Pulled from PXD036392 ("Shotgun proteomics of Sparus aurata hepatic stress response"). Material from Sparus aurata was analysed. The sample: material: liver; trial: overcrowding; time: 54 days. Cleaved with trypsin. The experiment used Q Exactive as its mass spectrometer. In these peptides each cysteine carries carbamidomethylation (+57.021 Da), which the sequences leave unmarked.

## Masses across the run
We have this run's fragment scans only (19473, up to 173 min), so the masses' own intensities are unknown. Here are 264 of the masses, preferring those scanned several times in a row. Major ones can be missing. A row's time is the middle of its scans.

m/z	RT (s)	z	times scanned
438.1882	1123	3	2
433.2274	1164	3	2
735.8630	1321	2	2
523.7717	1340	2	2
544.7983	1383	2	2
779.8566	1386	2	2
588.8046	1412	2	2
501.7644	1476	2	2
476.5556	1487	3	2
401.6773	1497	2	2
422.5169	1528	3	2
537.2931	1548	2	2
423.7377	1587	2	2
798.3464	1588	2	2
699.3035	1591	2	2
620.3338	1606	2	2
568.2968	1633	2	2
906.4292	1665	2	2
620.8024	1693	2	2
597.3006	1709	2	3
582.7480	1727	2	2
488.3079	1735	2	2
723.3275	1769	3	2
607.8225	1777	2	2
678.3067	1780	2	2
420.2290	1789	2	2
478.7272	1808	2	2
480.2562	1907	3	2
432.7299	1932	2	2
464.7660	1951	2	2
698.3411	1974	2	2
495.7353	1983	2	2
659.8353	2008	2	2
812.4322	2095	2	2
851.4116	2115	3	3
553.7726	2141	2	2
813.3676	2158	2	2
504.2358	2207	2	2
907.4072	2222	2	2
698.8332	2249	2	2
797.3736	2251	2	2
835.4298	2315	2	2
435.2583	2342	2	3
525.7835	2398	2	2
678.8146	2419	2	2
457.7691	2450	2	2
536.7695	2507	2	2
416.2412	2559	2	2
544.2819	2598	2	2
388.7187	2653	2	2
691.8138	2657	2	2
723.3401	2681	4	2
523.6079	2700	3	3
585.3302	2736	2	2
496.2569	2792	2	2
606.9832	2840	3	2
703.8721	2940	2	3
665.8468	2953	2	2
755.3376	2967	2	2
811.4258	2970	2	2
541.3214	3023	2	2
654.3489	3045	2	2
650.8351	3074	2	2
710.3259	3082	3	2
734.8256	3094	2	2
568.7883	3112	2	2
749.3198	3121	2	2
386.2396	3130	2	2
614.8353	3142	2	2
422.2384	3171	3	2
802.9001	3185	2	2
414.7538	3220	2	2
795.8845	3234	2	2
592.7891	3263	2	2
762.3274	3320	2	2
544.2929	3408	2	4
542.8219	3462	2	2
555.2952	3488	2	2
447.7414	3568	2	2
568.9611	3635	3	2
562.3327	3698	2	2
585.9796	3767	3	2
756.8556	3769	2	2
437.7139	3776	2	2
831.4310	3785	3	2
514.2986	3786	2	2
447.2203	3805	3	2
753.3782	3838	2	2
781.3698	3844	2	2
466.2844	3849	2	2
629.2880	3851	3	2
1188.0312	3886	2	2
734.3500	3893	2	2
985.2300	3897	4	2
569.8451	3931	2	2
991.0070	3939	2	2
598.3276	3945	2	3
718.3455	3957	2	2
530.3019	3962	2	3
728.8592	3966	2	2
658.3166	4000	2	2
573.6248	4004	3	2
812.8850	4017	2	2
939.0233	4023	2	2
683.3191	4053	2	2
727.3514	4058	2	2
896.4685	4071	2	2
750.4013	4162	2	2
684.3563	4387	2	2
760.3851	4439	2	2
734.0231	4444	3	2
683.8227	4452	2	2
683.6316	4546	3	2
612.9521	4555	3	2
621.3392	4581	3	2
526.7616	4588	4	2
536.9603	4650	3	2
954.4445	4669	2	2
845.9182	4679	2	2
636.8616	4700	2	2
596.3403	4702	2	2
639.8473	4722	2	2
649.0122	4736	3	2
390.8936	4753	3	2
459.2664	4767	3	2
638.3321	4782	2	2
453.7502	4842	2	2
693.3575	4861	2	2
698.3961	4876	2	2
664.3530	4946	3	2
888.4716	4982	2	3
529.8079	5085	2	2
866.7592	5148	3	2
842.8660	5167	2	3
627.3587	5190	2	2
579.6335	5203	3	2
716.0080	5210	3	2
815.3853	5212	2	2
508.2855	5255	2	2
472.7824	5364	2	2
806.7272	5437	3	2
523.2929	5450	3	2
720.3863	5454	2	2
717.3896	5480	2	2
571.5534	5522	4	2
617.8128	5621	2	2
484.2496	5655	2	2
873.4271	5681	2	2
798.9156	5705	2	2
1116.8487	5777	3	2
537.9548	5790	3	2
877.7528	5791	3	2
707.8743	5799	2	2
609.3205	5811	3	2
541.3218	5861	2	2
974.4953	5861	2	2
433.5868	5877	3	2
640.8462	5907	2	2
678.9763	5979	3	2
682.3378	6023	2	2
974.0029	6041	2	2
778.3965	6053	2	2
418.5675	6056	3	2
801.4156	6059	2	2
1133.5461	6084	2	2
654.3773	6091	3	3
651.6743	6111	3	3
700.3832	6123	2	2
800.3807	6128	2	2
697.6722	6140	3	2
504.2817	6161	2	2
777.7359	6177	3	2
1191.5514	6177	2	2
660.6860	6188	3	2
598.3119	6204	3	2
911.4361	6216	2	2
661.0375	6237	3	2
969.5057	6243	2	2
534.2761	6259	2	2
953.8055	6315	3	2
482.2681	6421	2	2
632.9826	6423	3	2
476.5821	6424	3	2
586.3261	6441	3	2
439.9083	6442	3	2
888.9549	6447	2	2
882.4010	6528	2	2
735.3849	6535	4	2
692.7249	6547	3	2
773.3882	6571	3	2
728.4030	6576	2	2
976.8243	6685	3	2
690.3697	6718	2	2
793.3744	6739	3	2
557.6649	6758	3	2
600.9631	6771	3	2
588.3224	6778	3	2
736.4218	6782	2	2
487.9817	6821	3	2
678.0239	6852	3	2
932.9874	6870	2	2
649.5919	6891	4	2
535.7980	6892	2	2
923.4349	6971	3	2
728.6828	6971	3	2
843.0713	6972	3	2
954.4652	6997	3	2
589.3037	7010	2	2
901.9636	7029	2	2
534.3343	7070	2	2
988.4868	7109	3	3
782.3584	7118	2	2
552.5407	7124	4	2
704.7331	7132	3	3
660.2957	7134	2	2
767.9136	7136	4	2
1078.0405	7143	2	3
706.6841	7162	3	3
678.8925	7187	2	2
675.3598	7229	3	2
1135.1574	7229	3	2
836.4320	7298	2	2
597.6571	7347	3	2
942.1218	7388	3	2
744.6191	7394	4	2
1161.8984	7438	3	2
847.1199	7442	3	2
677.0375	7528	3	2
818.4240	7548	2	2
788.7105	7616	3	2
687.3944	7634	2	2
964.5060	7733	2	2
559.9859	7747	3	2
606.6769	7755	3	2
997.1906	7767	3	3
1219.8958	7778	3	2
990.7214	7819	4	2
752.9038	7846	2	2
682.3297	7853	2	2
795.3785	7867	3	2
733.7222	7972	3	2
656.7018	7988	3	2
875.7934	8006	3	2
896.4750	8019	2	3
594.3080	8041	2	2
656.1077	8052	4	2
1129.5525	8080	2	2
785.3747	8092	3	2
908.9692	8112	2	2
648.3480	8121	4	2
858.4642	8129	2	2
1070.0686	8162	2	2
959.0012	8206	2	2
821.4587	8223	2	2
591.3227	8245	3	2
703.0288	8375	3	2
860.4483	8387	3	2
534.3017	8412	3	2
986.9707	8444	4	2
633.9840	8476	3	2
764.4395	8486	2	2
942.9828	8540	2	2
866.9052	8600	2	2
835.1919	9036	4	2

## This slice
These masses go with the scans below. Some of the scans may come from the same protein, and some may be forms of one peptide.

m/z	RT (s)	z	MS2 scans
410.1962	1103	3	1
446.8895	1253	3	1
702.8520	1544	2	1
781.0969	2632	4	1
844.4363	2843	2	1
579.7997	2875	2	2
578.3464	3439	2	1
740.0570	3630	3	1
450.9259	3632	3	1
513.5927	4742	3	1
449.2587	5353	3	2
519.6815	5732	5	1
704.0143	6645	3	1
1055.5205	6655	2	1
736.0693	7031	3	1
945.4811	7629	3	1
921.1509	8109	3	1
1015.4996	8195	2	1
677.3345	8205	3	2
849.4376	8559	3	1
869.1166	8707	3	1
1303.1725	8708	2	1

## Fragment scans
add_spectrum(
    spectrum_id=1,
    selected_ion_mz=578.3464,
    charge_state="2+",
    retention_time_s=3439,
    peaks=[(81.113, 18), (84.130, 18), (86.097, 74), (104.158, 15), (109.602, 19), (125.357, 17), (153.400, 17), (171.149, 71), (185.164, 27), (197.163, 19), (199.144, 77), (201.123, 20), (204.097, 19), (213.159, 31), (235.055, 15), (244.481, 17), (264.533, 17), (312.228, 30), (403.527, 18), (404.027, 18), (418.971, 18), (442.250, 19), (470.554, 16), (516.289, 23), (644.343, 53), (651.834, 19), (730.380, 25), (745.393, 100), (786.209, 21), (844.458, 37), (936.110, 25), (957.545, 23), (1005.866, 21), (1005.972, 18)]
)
Putative peptide: VVLVTGAGGGIGR (90%)
From: Peroxisomal multifunctional enzyme type 2 (HSD17B4, A0A671UV56)
Explained peaks: [(745.393, "y9"), (199.144, "b2"), (86.097, "imm(L/I)"), (171.149, "a2"), (644.343, "y8"), (844.458, "y10"), (213.159, "internal-VL"), (312.228, "b3"), (185.164, "internal-VL-28"), (516.289, "y6"), (957.545, "y11"), (201.123, "internal-VT")]

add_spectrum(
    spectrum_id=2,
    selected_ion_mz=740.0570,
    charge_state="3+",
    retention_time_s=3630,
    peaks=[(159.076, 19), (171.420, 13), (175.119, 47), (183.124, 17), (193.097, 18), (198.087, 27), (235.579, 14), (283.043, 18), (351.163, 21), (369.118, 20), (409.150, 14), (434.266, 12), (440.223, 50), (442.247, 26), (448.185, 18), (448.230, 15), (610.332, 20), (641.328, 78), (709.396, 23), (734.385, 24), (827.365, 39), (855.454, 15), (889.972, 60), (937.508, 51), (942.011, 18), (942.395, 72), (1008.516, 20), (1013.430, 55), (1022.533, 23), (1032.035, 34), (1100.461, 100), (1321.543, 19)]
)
Putative peptide: RAPDAVVIDSTTRDQAALYR (90%)
From: Peroxisomal multifunctional enzyme type 2 (HSD17B4, A0A671UV56)
Explained peaks: [(641.328, "y11^2+"), (889.972, "y16^2+"), (937.508, "b9"), (440.223, "b4"), (175.119, "y1"), (734.385, "precursor-17^3+"), (1022.533, "b19^2+"), (709.396, "b7"), (610.332, "b6")]
Further peaks fit a co-eluting peptide: GTGYSADSYEWSR, charge 2, m/z 739.81; its peaks: b2 159.076, y3 448.230, y6 827.365, y7 942.395, y8 1013.430, y9 1100.461

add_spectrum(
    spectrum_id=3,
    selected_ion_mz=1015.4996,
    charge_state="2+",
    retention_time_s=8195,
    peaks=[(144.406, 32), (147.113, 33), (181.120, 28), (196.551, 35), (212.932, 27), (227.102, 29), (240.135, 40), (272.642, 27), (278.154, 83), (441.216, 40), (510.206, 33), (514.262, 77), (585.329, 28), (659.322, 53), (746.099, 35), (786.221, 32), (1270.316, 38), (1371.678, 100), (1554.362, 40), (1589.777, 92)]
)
Putative peptide: RLEDLSESIVNDFAYMK (90%)
From: Transmembrane p24 trafficking protein 10 (TMED10, A0A671V0H8)
Explained peaks: [(1371.678, "b12"), (1589.777, "b14"), (278.154, "y2"), (514.262, "b4"), (659.322, "y5"), (441.216, "y3"), (147.113, "y1")]

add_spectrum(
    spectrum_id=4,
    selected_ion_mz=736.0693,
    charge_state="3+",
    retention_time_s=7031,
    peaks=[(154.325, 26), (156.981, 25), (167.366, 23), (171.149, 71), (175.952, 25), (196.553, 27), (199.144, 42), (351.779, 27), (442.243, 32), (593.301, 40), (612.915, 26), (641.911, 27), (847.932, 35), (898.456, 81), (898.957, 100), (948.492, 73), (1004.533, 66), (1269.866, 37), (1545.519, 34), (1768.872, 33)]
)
Putative peptide: VVLVTGAGGGIGREYALAFAER (60%)
From: Peroxisomal multifunctional enzyme type 2 (HSD17B4, A0A671UV56), if the peptide is right
Explained peaks: [(898.957, "y18^2+ isotope"), (898.456, "y18^2+"), (171.149, "a2"), (1004.533, "y20^2+"), (199.144, "b2"), (593.301, "y5"), (847.932, "y17^2+")]

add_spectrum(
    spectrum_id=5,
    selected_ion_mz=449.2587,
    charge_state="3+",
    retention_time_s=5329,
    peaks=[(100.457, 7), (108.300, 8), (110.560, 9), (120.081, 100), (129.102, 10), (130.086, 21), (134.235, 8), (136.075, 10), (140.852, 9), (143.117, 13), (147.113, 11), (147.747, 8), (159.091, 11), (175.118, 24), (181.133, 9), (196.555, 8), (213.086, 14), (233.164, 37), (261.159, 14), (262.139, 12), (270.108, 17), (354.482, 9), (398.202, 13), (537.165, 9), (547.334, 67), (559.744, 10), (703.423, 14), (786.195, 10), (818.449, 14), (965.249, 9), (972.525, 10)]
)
Putative peptide: FLIGPDGVPFKR (99%)
From: Glutathione peroxidase 1-like (GPX1, A0ACD6B6X8)
Explained peaks: [(120.081, "imm(F)"), (547.334, "y4"), (233.164, "a2"), (175.118, "y1"), (270.108, "internal-GPD"), (213.086, "internal-PD"), (703.423, "y6"), (818.449, "y7"), (261.159, "b2"), (972.525, "y9")]

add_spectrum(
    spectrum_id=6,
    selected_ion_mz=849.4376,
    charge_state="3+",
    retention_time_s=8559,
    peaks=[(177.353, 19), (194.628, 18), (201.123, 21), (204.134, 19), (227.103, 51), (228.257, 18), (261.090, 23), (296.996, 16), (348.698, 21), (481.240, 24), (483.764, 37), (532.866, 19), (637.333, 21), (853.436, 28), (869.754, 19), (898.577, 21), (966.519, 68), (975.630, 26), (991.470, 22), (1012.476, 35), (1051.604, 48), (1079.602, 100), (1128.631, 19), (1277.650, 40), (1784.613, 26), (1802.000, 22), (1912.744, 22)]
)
Putative peptide: THLRDMVILPEMVGSMVGVYNGK (90%)
From: 40S ribosomal protein S15 (RPS15, A0A671UJX3)
Explained peaks: [(1079.602, "b9"), (966.519, "b8"), (1051.604, "a9"), (483.764, "b8^2+"), (853.436, "b7"), (481.240, "y4"), (637.333, "y6"), (204.134, "y2")]

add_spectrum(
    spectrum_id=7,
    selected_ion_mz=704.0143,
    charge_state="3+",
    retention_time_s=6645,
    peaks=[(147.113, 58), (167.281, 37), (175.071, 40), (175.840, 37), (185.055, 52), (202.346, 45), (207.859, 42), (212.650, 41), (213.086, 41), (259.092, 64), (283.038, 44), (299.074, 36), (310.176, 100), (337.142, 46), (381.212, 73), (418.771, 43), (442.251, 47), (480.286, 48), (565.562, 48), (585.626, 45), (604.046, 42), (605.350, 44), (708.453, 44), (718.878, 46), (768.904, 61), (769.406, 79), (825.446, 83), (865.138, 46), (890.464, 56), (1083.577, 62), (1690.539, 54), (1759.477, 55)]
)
Putative peptide: DSEELTNEERNLLSVAYK (90%)
From: Tyrosine 3-monooxygenase/tryptophan 5-monooxygenase activation protein, beta polypeptide like (LOC115567184, A0A671V5M6)
Explained peaks: [(310.176, "y2"), (825.446, "y14^2+"), (769.406, "y13^2+ isotope"), (381.212, "y3"), (768.904, "y13^2+"), (147.113, "y1"), (185.055, "b2-18"), (480.286, "y4"), (175.071, "a2")]

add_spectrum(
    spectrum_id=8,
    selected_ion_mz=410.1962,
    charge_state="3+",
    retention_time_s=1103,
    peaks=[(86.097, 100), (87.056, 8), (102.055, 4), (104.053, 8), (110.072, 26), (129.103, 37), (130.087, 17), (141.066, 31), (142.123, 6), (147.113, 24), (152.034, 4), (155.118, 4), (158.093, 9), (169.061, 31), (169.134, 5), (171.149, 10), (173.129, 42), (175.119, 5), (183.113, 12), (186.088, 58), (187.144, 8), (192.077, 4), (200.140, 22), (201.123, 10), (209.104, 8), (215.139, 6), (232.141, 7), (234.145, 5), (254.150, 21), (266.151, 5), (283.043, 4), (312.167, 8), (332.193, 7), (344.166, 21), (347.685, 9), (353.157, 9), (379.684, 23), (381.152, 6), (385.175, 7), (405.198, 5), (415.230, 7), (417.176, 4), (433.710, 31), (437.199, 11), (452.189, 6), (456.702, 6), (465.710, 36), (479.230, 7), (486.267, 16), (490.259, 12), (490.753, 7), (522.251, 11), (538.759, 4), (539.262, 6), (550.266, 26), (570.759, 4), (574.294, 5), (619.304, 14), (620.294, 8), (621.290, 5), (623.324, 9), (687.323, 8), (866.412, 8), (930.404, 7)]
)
Putative peptide: ANIGDAHAM[Oxidation]GQK (99%)
From: alanine transaminase (B6A7X7)
Explained peaks: [(86.097, "imm(L/I)"), (186.088, "b2"), (129.103, "y1-18"), (465.710, "y9^2+"), (169.061, "b2-17"), (433.710, "y9-64^2+"), (550.266, "y5"), (110.072, "imm(H)"), (147.113, "y1"), (379.684, "y7^2+"), (344.166, "y6^2+"), (130.087, "y1-17"), (486.267, "y5-64"), (437.199, "y8^2+"), (522.251, "y10^2+"), (623.324, "y6-64"), (347.685, "y7-64^2+"), (158.093, "a2"), (866.412, "y9-64"), (687.323, "y6"), (209.104, "internal-AH"), (312.167, "y6-64^2+"), (87.056, "imm(N)"), (104.053, "imm(M)"), (332.193, "y3"), (415.230, "y4-64"), (930.404, "y9"), (479.230, "y4"), (456.702, "y9-18^2+"), (381.152, "internal-GDAH"), (405.198, "y8-64^2+"), (570.759, "y11-17^2+")]

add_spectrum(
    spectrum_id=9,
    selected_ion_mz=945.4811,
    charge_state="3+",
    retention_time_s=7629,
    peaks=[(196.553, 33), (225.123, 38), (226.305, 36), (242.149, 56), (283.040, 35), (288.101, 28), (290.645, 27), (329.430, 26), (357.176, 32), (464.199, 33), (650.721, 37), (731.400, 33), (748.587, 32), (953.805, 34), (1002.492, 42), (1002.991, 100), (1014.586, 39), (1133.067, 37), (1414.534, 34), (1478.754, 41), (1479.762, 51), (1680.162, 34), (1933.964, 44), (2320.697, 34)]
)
Putative peptide: LQDTILFPEGGGQPDDHGLIGDVSVVR (60%)
From: Alanyl-tRNA synthetase domain containing 1 (AARSD1, A0A671U1Q3), if the peptide is right
Explained peaks: [(242.149, "b2"), (1479.762, "y14 isotope"), (1002.492, "y20^2+"), (1478.754, "y14"), (1014.586, "y10"), (225.123, "b2-17"), (731.400, "y7"), (357.176, "b3")]

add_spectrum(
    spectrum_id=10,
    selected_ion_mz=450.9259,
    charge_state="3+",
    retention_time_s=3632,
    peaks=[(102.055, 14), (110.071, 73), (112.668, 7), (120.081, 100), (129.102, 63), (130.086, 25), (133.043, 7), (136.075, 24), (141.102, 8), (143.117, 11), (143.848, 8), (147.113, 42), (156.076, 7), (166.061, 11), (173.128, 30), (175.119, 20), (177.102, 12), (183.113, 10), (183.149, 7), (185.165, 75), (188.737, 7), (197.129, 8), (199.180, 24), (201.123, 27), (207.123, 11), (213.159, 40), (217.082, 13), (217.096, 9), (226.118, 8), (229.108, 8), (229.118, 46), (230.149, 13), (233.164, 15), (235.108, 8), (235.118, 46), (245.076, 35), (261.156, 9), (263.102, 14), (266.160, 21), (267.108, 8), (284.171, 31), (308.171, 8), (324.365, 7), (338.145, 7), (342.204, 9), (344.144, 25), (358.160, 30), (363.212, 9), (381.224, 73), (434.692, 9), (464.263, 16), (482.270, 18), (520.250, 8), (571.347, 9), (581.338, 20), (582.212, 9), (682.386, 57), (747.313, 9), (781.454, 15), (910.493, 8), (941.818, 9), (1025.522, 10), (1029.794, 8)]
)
Putative peptide: VLLDEVTVTPHK (99%)
From: Uncharacterized protein (A0A671XY04)
Explained peaks: [(185.165, "a2"), (110.071, "imm(H)"), (381.224, "y3"), (129.102, "y1-18"), (682.386, "y6"), (147.113, "y1"), (213.159, "b2"), (284.171, "y2"), (358.160, "internal-LDE"), (344.144, "internal-DEV"), (130.086, "y1-17"), (266.160, "y2-18"), (581.338, "y5"), (482.270, "y4"), (464.263, "y4-18"), (781.454, "y7"), (102.055, "imm(E)"), (1025.522, "y9"), (363.212, "y3-18"), (342.204, "internal-LLD"), (910.493, "y8")]

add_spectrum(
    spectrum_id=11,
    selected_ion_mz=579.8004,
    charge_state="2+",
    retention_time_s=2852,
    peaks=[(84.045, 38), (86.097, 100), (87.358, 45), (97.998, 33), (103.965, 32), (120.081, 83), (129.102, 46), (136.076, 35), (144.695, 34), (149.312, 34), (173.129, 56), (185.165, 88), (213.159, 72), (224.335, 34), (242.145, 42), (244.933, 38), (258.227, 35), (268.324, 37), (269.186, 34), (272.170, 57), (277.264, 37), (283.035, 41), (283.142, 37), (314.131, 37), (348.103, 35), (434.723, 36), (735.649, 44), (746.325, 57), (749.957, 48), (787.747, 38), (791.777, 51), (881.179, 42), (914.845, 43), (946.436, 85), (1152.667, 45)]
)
Putative peptide: VLTVDNMNPR (90%)
From: alanine transaminase (B6A7X7)
Explained peaks: [(86.097, "imm(L/I)"), (185.165, "a2"), (946.436, "y8"), (213.159, "b2"), (272.170, "y2"), (746.325, "y6")]

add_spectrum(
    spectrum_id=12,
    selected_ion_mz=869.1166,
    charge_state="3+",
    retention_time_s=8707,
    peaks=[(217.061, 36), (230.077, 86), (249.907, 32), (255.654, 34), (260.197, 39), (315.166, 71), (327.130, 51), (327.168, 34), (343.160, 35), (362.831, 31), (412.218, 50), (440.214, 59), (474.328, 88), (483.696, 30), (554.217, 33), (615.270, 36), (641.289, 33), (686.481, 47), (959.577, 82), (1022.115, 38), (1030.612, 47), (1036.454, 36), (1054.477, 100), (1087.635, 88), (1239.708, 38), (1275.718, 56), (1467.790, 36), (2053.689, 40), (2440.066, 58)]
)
Putative peptide: DGGIASNPDNIYLSTGASDAIVTILK (90%)
From: alanine transaminase (B6A7X7)
Explained peaks: [(1054.477, "b11"), (474.328, "y4"), (1087.635, "y11"), (230.077, "b3"), (959.577, "y9"), (315.166, "a4"), (440.214, "internal-PDNI"), (1275.718, "y13"), (327.130, "internal-NPD"), (1030.612, "y10"), (686.481, "y6"), (260.197, "y2"), (615.270, "b7"), (343.160, "b4")]

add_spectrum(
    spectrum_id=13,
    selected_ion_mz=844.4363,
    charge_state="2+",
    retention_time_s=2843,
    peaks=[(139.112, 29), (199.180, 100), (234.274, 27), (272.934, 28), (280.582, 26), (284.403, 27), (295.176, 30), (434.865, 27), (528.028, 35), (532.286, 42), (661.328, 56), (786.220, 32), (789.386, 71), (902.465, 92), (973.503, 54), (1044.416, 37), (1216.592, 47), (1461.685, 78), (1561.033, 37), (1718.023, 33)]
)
Putative peptide: IISGTNEALQETGGAAR (90%)
From: Inter-alpha-trypsin inhibitor heavy chain H3 (ITIH3, A0A671VC43)
Explained peaks: [(199.180, "a2"), (902.465, "y9"), (1461.685, "y15"), (789.386, "y8"), (661.328, "y7"), (973.503, "y10"), (1216.592, "y12"), (532.286, "y6")]

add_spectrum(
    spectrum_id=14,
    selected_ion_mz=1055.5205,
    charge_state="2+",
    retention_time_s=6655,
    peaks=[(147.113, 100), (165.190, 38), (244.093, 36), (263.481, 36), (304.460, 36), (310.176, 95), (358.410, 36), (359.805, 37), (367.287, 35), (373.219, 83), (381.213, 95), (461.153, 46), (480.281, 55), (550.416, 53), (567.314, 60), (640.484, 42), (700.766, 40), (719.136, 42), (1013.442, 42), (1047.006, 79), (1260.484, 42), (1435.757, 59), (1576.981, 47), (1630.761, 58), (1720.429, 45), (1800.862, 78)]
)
Same neutral mass as scan 7, in a different charge state and at about the same time. Shared peaks include that scan's y1, y2, y3 and y4.
Putative peptide: DSEELTNEERNLLSVAYK (90%)
From: Tyrosine 3-monooxygenase/tryptophan 5-monooxygenase activation protein, beta polypeptide like (LOC115567184, A0A671V5M6)
Explained peaks: [(147.113, "y1"), (381.213, "y3"), (310.176, "y2"), (1047.006, "precursor-17^2+"), (1800.862, "b16"), (567.314, "y5"), (1435.757, "y12"), (1630.761, "b14"), (480.281, "y4"), (461.153, "b4"), (244.093, "internal-NE")]

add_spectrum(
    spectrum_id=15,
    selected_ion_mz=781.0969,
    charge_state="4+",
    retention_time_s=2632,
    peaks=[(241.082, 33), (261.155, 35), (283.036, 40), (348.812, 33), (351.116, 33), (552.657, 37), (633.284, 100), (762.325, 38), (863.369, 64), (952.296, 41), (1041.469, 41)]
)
Putative peptide: LQPHPGLEKPEEEEEEEEETEGGEEGGK (60%)
From: Malectin (MLEC, A0A671X893), if the peptide is right
Explained peaks: [(633.284, "y7"), (863.369, "y9"), (762.325, "y8"), (261.155, "y3")]

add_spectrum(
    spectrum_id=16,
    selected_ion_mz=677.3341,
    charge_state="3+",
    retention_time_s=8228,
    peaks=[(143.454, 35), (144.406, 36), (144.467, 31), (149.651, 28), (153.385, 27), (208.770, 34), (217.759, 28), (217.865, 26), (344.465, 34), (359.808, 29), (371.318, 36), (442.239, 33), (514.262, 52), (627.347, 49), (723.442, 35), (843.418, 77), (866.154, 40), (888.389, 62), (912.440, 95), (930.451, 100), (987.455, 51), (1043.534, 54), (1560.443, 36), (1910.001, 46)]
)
Putative peptide: RLEDLSESIVNDFAYMK (90%)
From: Transmembrane p24 trafficking protein 10 (TMED10, A0A671V0H8)
Explained peaks: [(930.451, "b8"), (912.440, "b8-18"), (843.418, "b7"), (888.389, "y7"), (1043.534, "b9"), (514.262, "b4"), (987.455, "y8"), (627.347, "b5")]

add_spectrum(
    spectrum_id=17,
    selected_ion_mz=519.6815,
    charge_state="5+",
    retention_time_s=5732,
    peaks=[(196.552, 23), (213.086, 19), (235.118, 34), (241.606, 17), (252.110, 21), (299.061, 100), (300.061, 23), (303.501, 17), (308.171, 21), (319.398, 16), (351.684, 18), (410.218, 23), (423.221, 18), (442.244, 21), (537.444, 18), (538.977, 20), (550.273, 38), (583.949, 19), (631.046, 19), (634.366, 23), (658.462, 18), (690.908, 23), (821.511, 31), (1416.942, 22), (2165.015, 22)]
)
Putative peptide: AVHNQFPDAPHISQAPVLMLRPR (60%)
From: malate synthase (ugl, A0A671VCU3), if the peptide is right
Explained peaks: [(550.273, "b5"), (634.366, "y11^2+"), (690.908, "y12^2+"), (308.171, "b3"), (538.977, "y14^3+")]

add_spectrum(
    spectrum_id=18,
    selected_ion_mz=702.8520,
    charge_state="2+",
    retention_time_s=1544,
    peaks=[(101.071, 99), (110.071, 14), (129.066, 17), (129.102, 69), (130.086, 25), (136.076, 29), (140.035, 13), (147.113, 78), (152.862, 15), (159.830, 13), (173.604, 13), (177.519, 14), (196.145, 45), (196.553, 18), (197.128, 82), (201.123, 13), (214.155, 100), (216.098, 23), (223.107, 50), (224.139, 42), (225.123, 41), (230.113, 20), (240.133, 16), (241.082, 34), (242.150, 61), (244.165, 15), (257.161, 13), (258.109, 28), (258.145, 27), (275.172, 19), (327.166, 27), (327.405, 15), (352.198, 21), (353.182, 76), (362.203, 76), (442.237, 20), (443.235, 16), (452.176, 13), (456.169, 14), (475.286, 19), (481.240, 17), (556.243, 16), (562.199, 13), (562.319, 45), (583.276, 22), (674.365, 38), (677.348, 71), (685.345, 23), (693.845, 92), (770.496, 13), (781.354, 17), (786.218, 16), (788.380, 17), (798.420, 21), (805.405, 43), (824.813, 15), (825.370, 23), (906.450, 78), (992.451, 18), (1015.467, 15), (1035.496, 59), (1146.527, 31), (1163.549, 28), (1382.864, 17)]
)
Putative peptide: QLQETQDSLSQK (99%)
From: Golgin B1 (golgb1, A0A671VXN4)
Explained peaks: [(214.155, "a2"), (101.071, "a1"), (693.845, "precursor-18^2+"), (147.113, "y1"), (906.450, "y8"), (353.182, "b3-17"), (362.203, "y3"), (677.348, "y6"), (129.102, "y1-18"), (242.150, "b2"), (1035.496, "y9"), (562.319, "y5"), (805.405, "y7"), (224.139, "b2-18"), (225.123, "b2-17"), (1146.527, "y10-17"), (1163.549, "y10"), (258.109, "internal-QE"), (258.145, "y2-17"), (130.086, "y1-17"), (825.370, "b7-18"), (216.098, "internal-SQ"), (583.276, "b5-17"), (352.198, "b3-18"), (230.113, "internal-TQ"), (275.172, "y2"), (475.286, "y4"), (788.380, "y7-17"), (481.240, "b4-18"), (257.161, "y2-18"), (201.123, "internal-SL")]

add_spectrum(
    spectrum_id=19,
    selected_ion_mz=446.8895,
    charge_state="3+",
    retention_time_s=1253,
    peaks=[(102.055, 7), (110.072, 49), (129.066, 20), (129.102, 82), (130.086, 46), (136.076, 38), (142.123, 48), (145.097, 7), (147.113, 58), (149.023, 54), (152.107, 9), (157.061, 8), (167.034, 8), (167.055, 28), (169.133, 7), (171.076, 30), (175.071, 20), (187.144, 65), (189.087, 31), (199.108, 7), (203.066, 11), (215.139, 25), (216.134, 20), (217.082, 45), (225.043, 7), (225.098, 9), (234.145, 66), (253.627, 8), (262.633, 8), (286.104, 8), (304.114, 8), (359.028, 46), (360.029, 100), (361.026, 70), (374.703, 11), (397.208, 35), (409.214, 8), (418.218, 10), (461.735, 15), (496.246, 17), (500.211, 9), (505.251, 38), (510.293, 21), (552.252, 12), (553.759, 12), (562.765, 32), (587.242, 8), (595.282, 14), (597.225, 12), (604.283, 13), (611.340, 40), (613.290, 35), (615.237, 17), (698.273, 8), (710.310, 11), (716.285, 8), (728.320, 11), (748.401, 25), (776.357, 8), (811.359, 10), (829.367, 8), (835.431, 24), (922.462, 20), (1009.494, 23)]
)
Putative peptide: ITDSSSHTLYSK (99%)
From: Transmembrane p24 trafficking protein 10 (TMED10, A0A671V0H8)
Explained peaks: [(129.102, "y1-18"), (234.145, "y2"), (187.144, "a2"), (147.113, "y1"), (110.072, "imm(H)"), (130.086, "y1-17"), (217.082, "internal-TD"), (611.340, "y5"), (505.251, "y9^2+"), (136.076, "imm(Y)"), (613.290, "y11^2+"), (397.208, "y3"), (562.765, "y10^2+"), (189.087, "internal-TD-28"), (215.139, "b2"), (748.401, "y6"), (835.431, "y7"), (1009.494, "y9"), (510.293, "y4"), (216.134, "y2-18"), (175.071, "internal-SS"), (922.462, "y8"), (496.246, "y9-18^2+"), (461.735, "y8^2+"), (604.283, "y11-18^2+"), (553.759, "y10-18^2+"), (374.703, "y6^2+"), (203.066, "internal-DS"), (728.320, "b7"), (710.310, "b7-18"), (418.218, "y7^2+"), (811.359, "b8-18"), (225.098, "internal-SH"), (829.367, "b8"), (409.214, "y7-18^2+"), (286.104, "internal-TDS-18"), (157.061, "internal-SS-18"), (304.114, "internal-TDS"), (199.108, "y3^2+")]

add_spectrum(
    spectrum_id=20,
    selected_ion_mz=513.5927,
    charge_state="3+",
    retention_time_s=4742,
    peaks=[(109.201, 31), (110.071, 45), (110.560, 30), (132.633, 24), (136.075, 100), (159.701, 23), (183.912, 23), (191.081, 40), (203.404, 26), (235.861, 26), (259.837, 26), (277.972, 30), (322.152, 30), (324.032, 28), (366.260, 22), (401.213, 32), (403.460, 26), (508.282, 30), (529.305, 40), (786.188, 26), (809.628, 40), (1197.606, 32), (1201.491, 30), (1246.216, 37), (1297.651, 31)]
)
Putative peptide: YWSSPELFKPER (70%)
From: Cytochrome P450, family 3, subfamily c, polypeptide 3 (LOC115596228, A0A671WKU0), if the peptide is right
Explained peaks: [(136.075, "imm(Y)"), (529.305, "y4"), (401.213, "y3"), (322.152, "a2"), (508.282, "y8^2+")]

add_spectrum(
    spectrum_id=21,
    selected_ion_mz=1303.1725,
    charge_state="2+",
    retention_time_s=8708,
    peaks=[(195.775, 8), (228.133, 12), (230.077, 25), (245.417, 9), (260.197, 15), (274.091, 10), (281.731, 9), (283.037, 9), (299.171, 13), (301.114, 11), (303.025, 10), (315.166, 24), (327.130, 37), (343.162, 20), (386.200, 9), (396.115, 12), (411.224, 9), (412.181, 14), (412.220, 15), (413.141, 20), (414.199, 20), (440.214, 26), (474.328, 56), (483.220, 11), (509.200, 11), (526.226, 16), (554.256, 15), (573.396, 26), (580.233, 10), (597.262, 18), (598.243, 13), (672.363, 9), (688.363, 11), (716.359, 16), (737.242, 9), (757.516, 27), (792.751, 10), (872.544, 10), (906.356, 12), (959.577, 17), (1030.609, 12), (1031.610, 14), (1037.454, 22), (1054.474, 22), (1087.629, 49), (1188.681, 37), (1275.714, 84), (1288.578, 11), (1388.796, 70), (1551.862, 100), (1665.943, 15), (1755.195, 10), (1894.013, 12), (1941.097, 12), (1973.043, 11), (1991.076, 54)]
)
Same neutral mass as scan 12, in a different charge state and at about the same time. Recurring here: that scan's b4, b11, y2, y4, y9, y10, y11 and y13.
Putative peptide: DGGIASNPDNIYLSTGASDAIVTILK (99%)
From: alanine transaminase (B6A7X7)
Explained peaks: [(1551.862, "y15"), (1275.714, "y13"), (1388.796, "y14"), (474.328, "y4"), (1991.076, "y19"), (1087.629, "y11"), (327.130, "internal-NPD"), (1188.681, "y12"), (757.516, "y7"), (440.214, "internal-PDNI"), (573.396, "y5"), (230.077, "b3"), (315.166, "a4"), (1054.474, "b11"), (1037.454, "b11-17"), (343.162, "b4"), (414.199, "b5"), (597.262, "b7-18"), (959.577, "y9"), (716.359, "internal-PDNIYL"), (260.197, "y2"), (1031.610, "y10 isotope"), (598.243, "b7-17"), (299.171, "internal-GGIA"), (1894.013, "y18"), (228.133, "internal-NI"), (1030.609, "y10"), (1973.043, "y19-18"), (483.220, "b6-18"), (872.544, "y8"), (386.200, "a5")]

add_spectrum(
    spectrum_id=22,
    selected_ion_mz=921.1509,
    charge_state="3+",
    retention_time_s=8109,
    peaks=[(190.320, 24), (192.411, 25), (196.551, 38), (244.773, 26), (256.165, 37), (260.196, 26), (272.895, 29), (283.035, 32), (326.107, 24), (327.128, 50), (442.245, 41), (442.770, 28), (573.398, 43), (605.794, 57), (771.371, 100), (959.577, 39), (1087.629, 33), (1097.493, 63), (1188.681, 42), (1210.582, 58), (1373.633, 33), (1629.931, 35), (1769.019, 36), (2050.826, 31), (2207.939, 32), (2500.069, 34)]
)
Compared with scan 21, the neutral mass is about 156.10 Da heavier. The peaks in common include that scan's y2, y5, y9, y11 and y12. Moved by the same mass: that scan's b11 to 1210.582 (b12 here).
Putative peptide: RDGGIASNPDNIYLSTGASDAIVTILK (90%)
From: alanine transaminase (B6A7X7)
Explained peaks: [(771.371, "b8"), (1097.493, "b11"), (1210.582, "b12"), (605.794, "b12^2+"), (327.128, "internal-NPD"), (573.398, "y5"), (1188.681, "y12"), (959.577, "y9"), (1087.629, "y11"), (1373.633, "b13"), (260.196, "y2")]

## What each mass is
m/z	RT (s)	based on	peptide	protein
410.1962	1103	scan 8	ANIGDAHAM[Oxidation]GQK	alanine transaminase (B6A7X7)
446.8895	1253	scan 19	ITDSSSHTLYSK	TMED10
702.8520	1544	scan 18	QLQETQDSLSQK	golgb1
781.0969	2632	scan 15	LQPHPGLEKPEEEEEEEEETEGGEEGGK (uncertain)	MLEC, if the peptide is right
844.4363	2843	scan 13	IISGTNEALQETGGAAR	ITIH3
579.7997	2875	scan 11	VLTVDNMNPR	alanine transaminase (B6A7X7)
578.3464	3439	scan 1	VVLVTGAGGGIGR	HSD17B4
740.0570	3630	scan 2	RAPDAVVIDSTTRDQAALYR	HSD17B4
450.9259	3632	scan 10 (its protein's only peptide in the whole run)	VLLDEVTVTPHK	Uncharacterized protein (A0A671XY04) (rests on one peptide)
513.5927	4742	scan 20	YWSSPELFKPER (uncertain)	Cytochrome P450, family 3, subfamily c, polypeptide 3 (A0A671WKU0), if the peptide is right
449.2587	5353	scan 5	FLIGPDGVPFKR	GPX1
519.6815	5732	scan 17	AVHNQFPDAPHISQAPVLMLRPR (uncertain)	ugl, if the peptide is right
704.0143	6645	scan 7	DSEELTNEERNLLSVAYK	Tyrosine 3-monooxygenase/tryptophan 5-monooxygenase activation protein, beta polypeptide like (A0A671V5M6)
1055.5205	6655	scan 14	DSEELTNEERNLLSVAYK	Tyrosine 3-monooxygenase/tryptophan 5-monooxygenase activation protein, beta polypeptide like (A0A671V5M6)
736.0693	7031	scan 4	VVLVTGAGGGIGREYALAFAER (uncertain)	HSD17B4, if the peptide is right
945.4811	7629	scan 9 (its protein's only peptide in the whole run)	LQDTILFPEGGGQPDDHGLIGDVSVVR (uncertain)	AARSD1, if the peptide is right (rests on one peptide)
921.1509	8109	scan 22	RDGGIASNPDNIYLSTGASDAIVTILK	alanine transaminase (B6A7X7)
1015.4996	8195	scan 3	RLEDLSESIVNDFAYMK	TMED10
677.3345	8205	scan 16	RLEDLSESIVNDFAYMK	TMED10
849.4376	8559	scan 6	THLRDMVILPEMVGSMVGVYNGK	RPS15
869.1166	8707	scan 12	DGGIASNPDNIYLSTGASDAIVTILK	alanine transaminase (B6A7X7)
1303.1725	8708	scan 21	DGGIASNPDNIYLSTGASDAIVTILK	alanine transaminase (B6A7X7)

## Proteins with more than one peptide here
- Scans 1 and 2: 2 peptides of Peroxisomal multifunctional enzyme type 2 (HSD17B4, A0A671UV56). These scans cover residues 9-21 and 486-505 of its 735 residues. Scan 4 may belong here too.
- Scans 3, 16 and 19: 2 peptides of Transmembrane p24 trafficking protein 10 (TMED10, A0A671V0H8). These scans cover residues 56-67 and 136-152 of its 202 residues.
- Scans 8, 11, 12, 21 and 22: 4 peptides of alanine transaminase (B6A7X7). These scans cover residues 38-47, 84-95 and 161-187 of its 514 residues.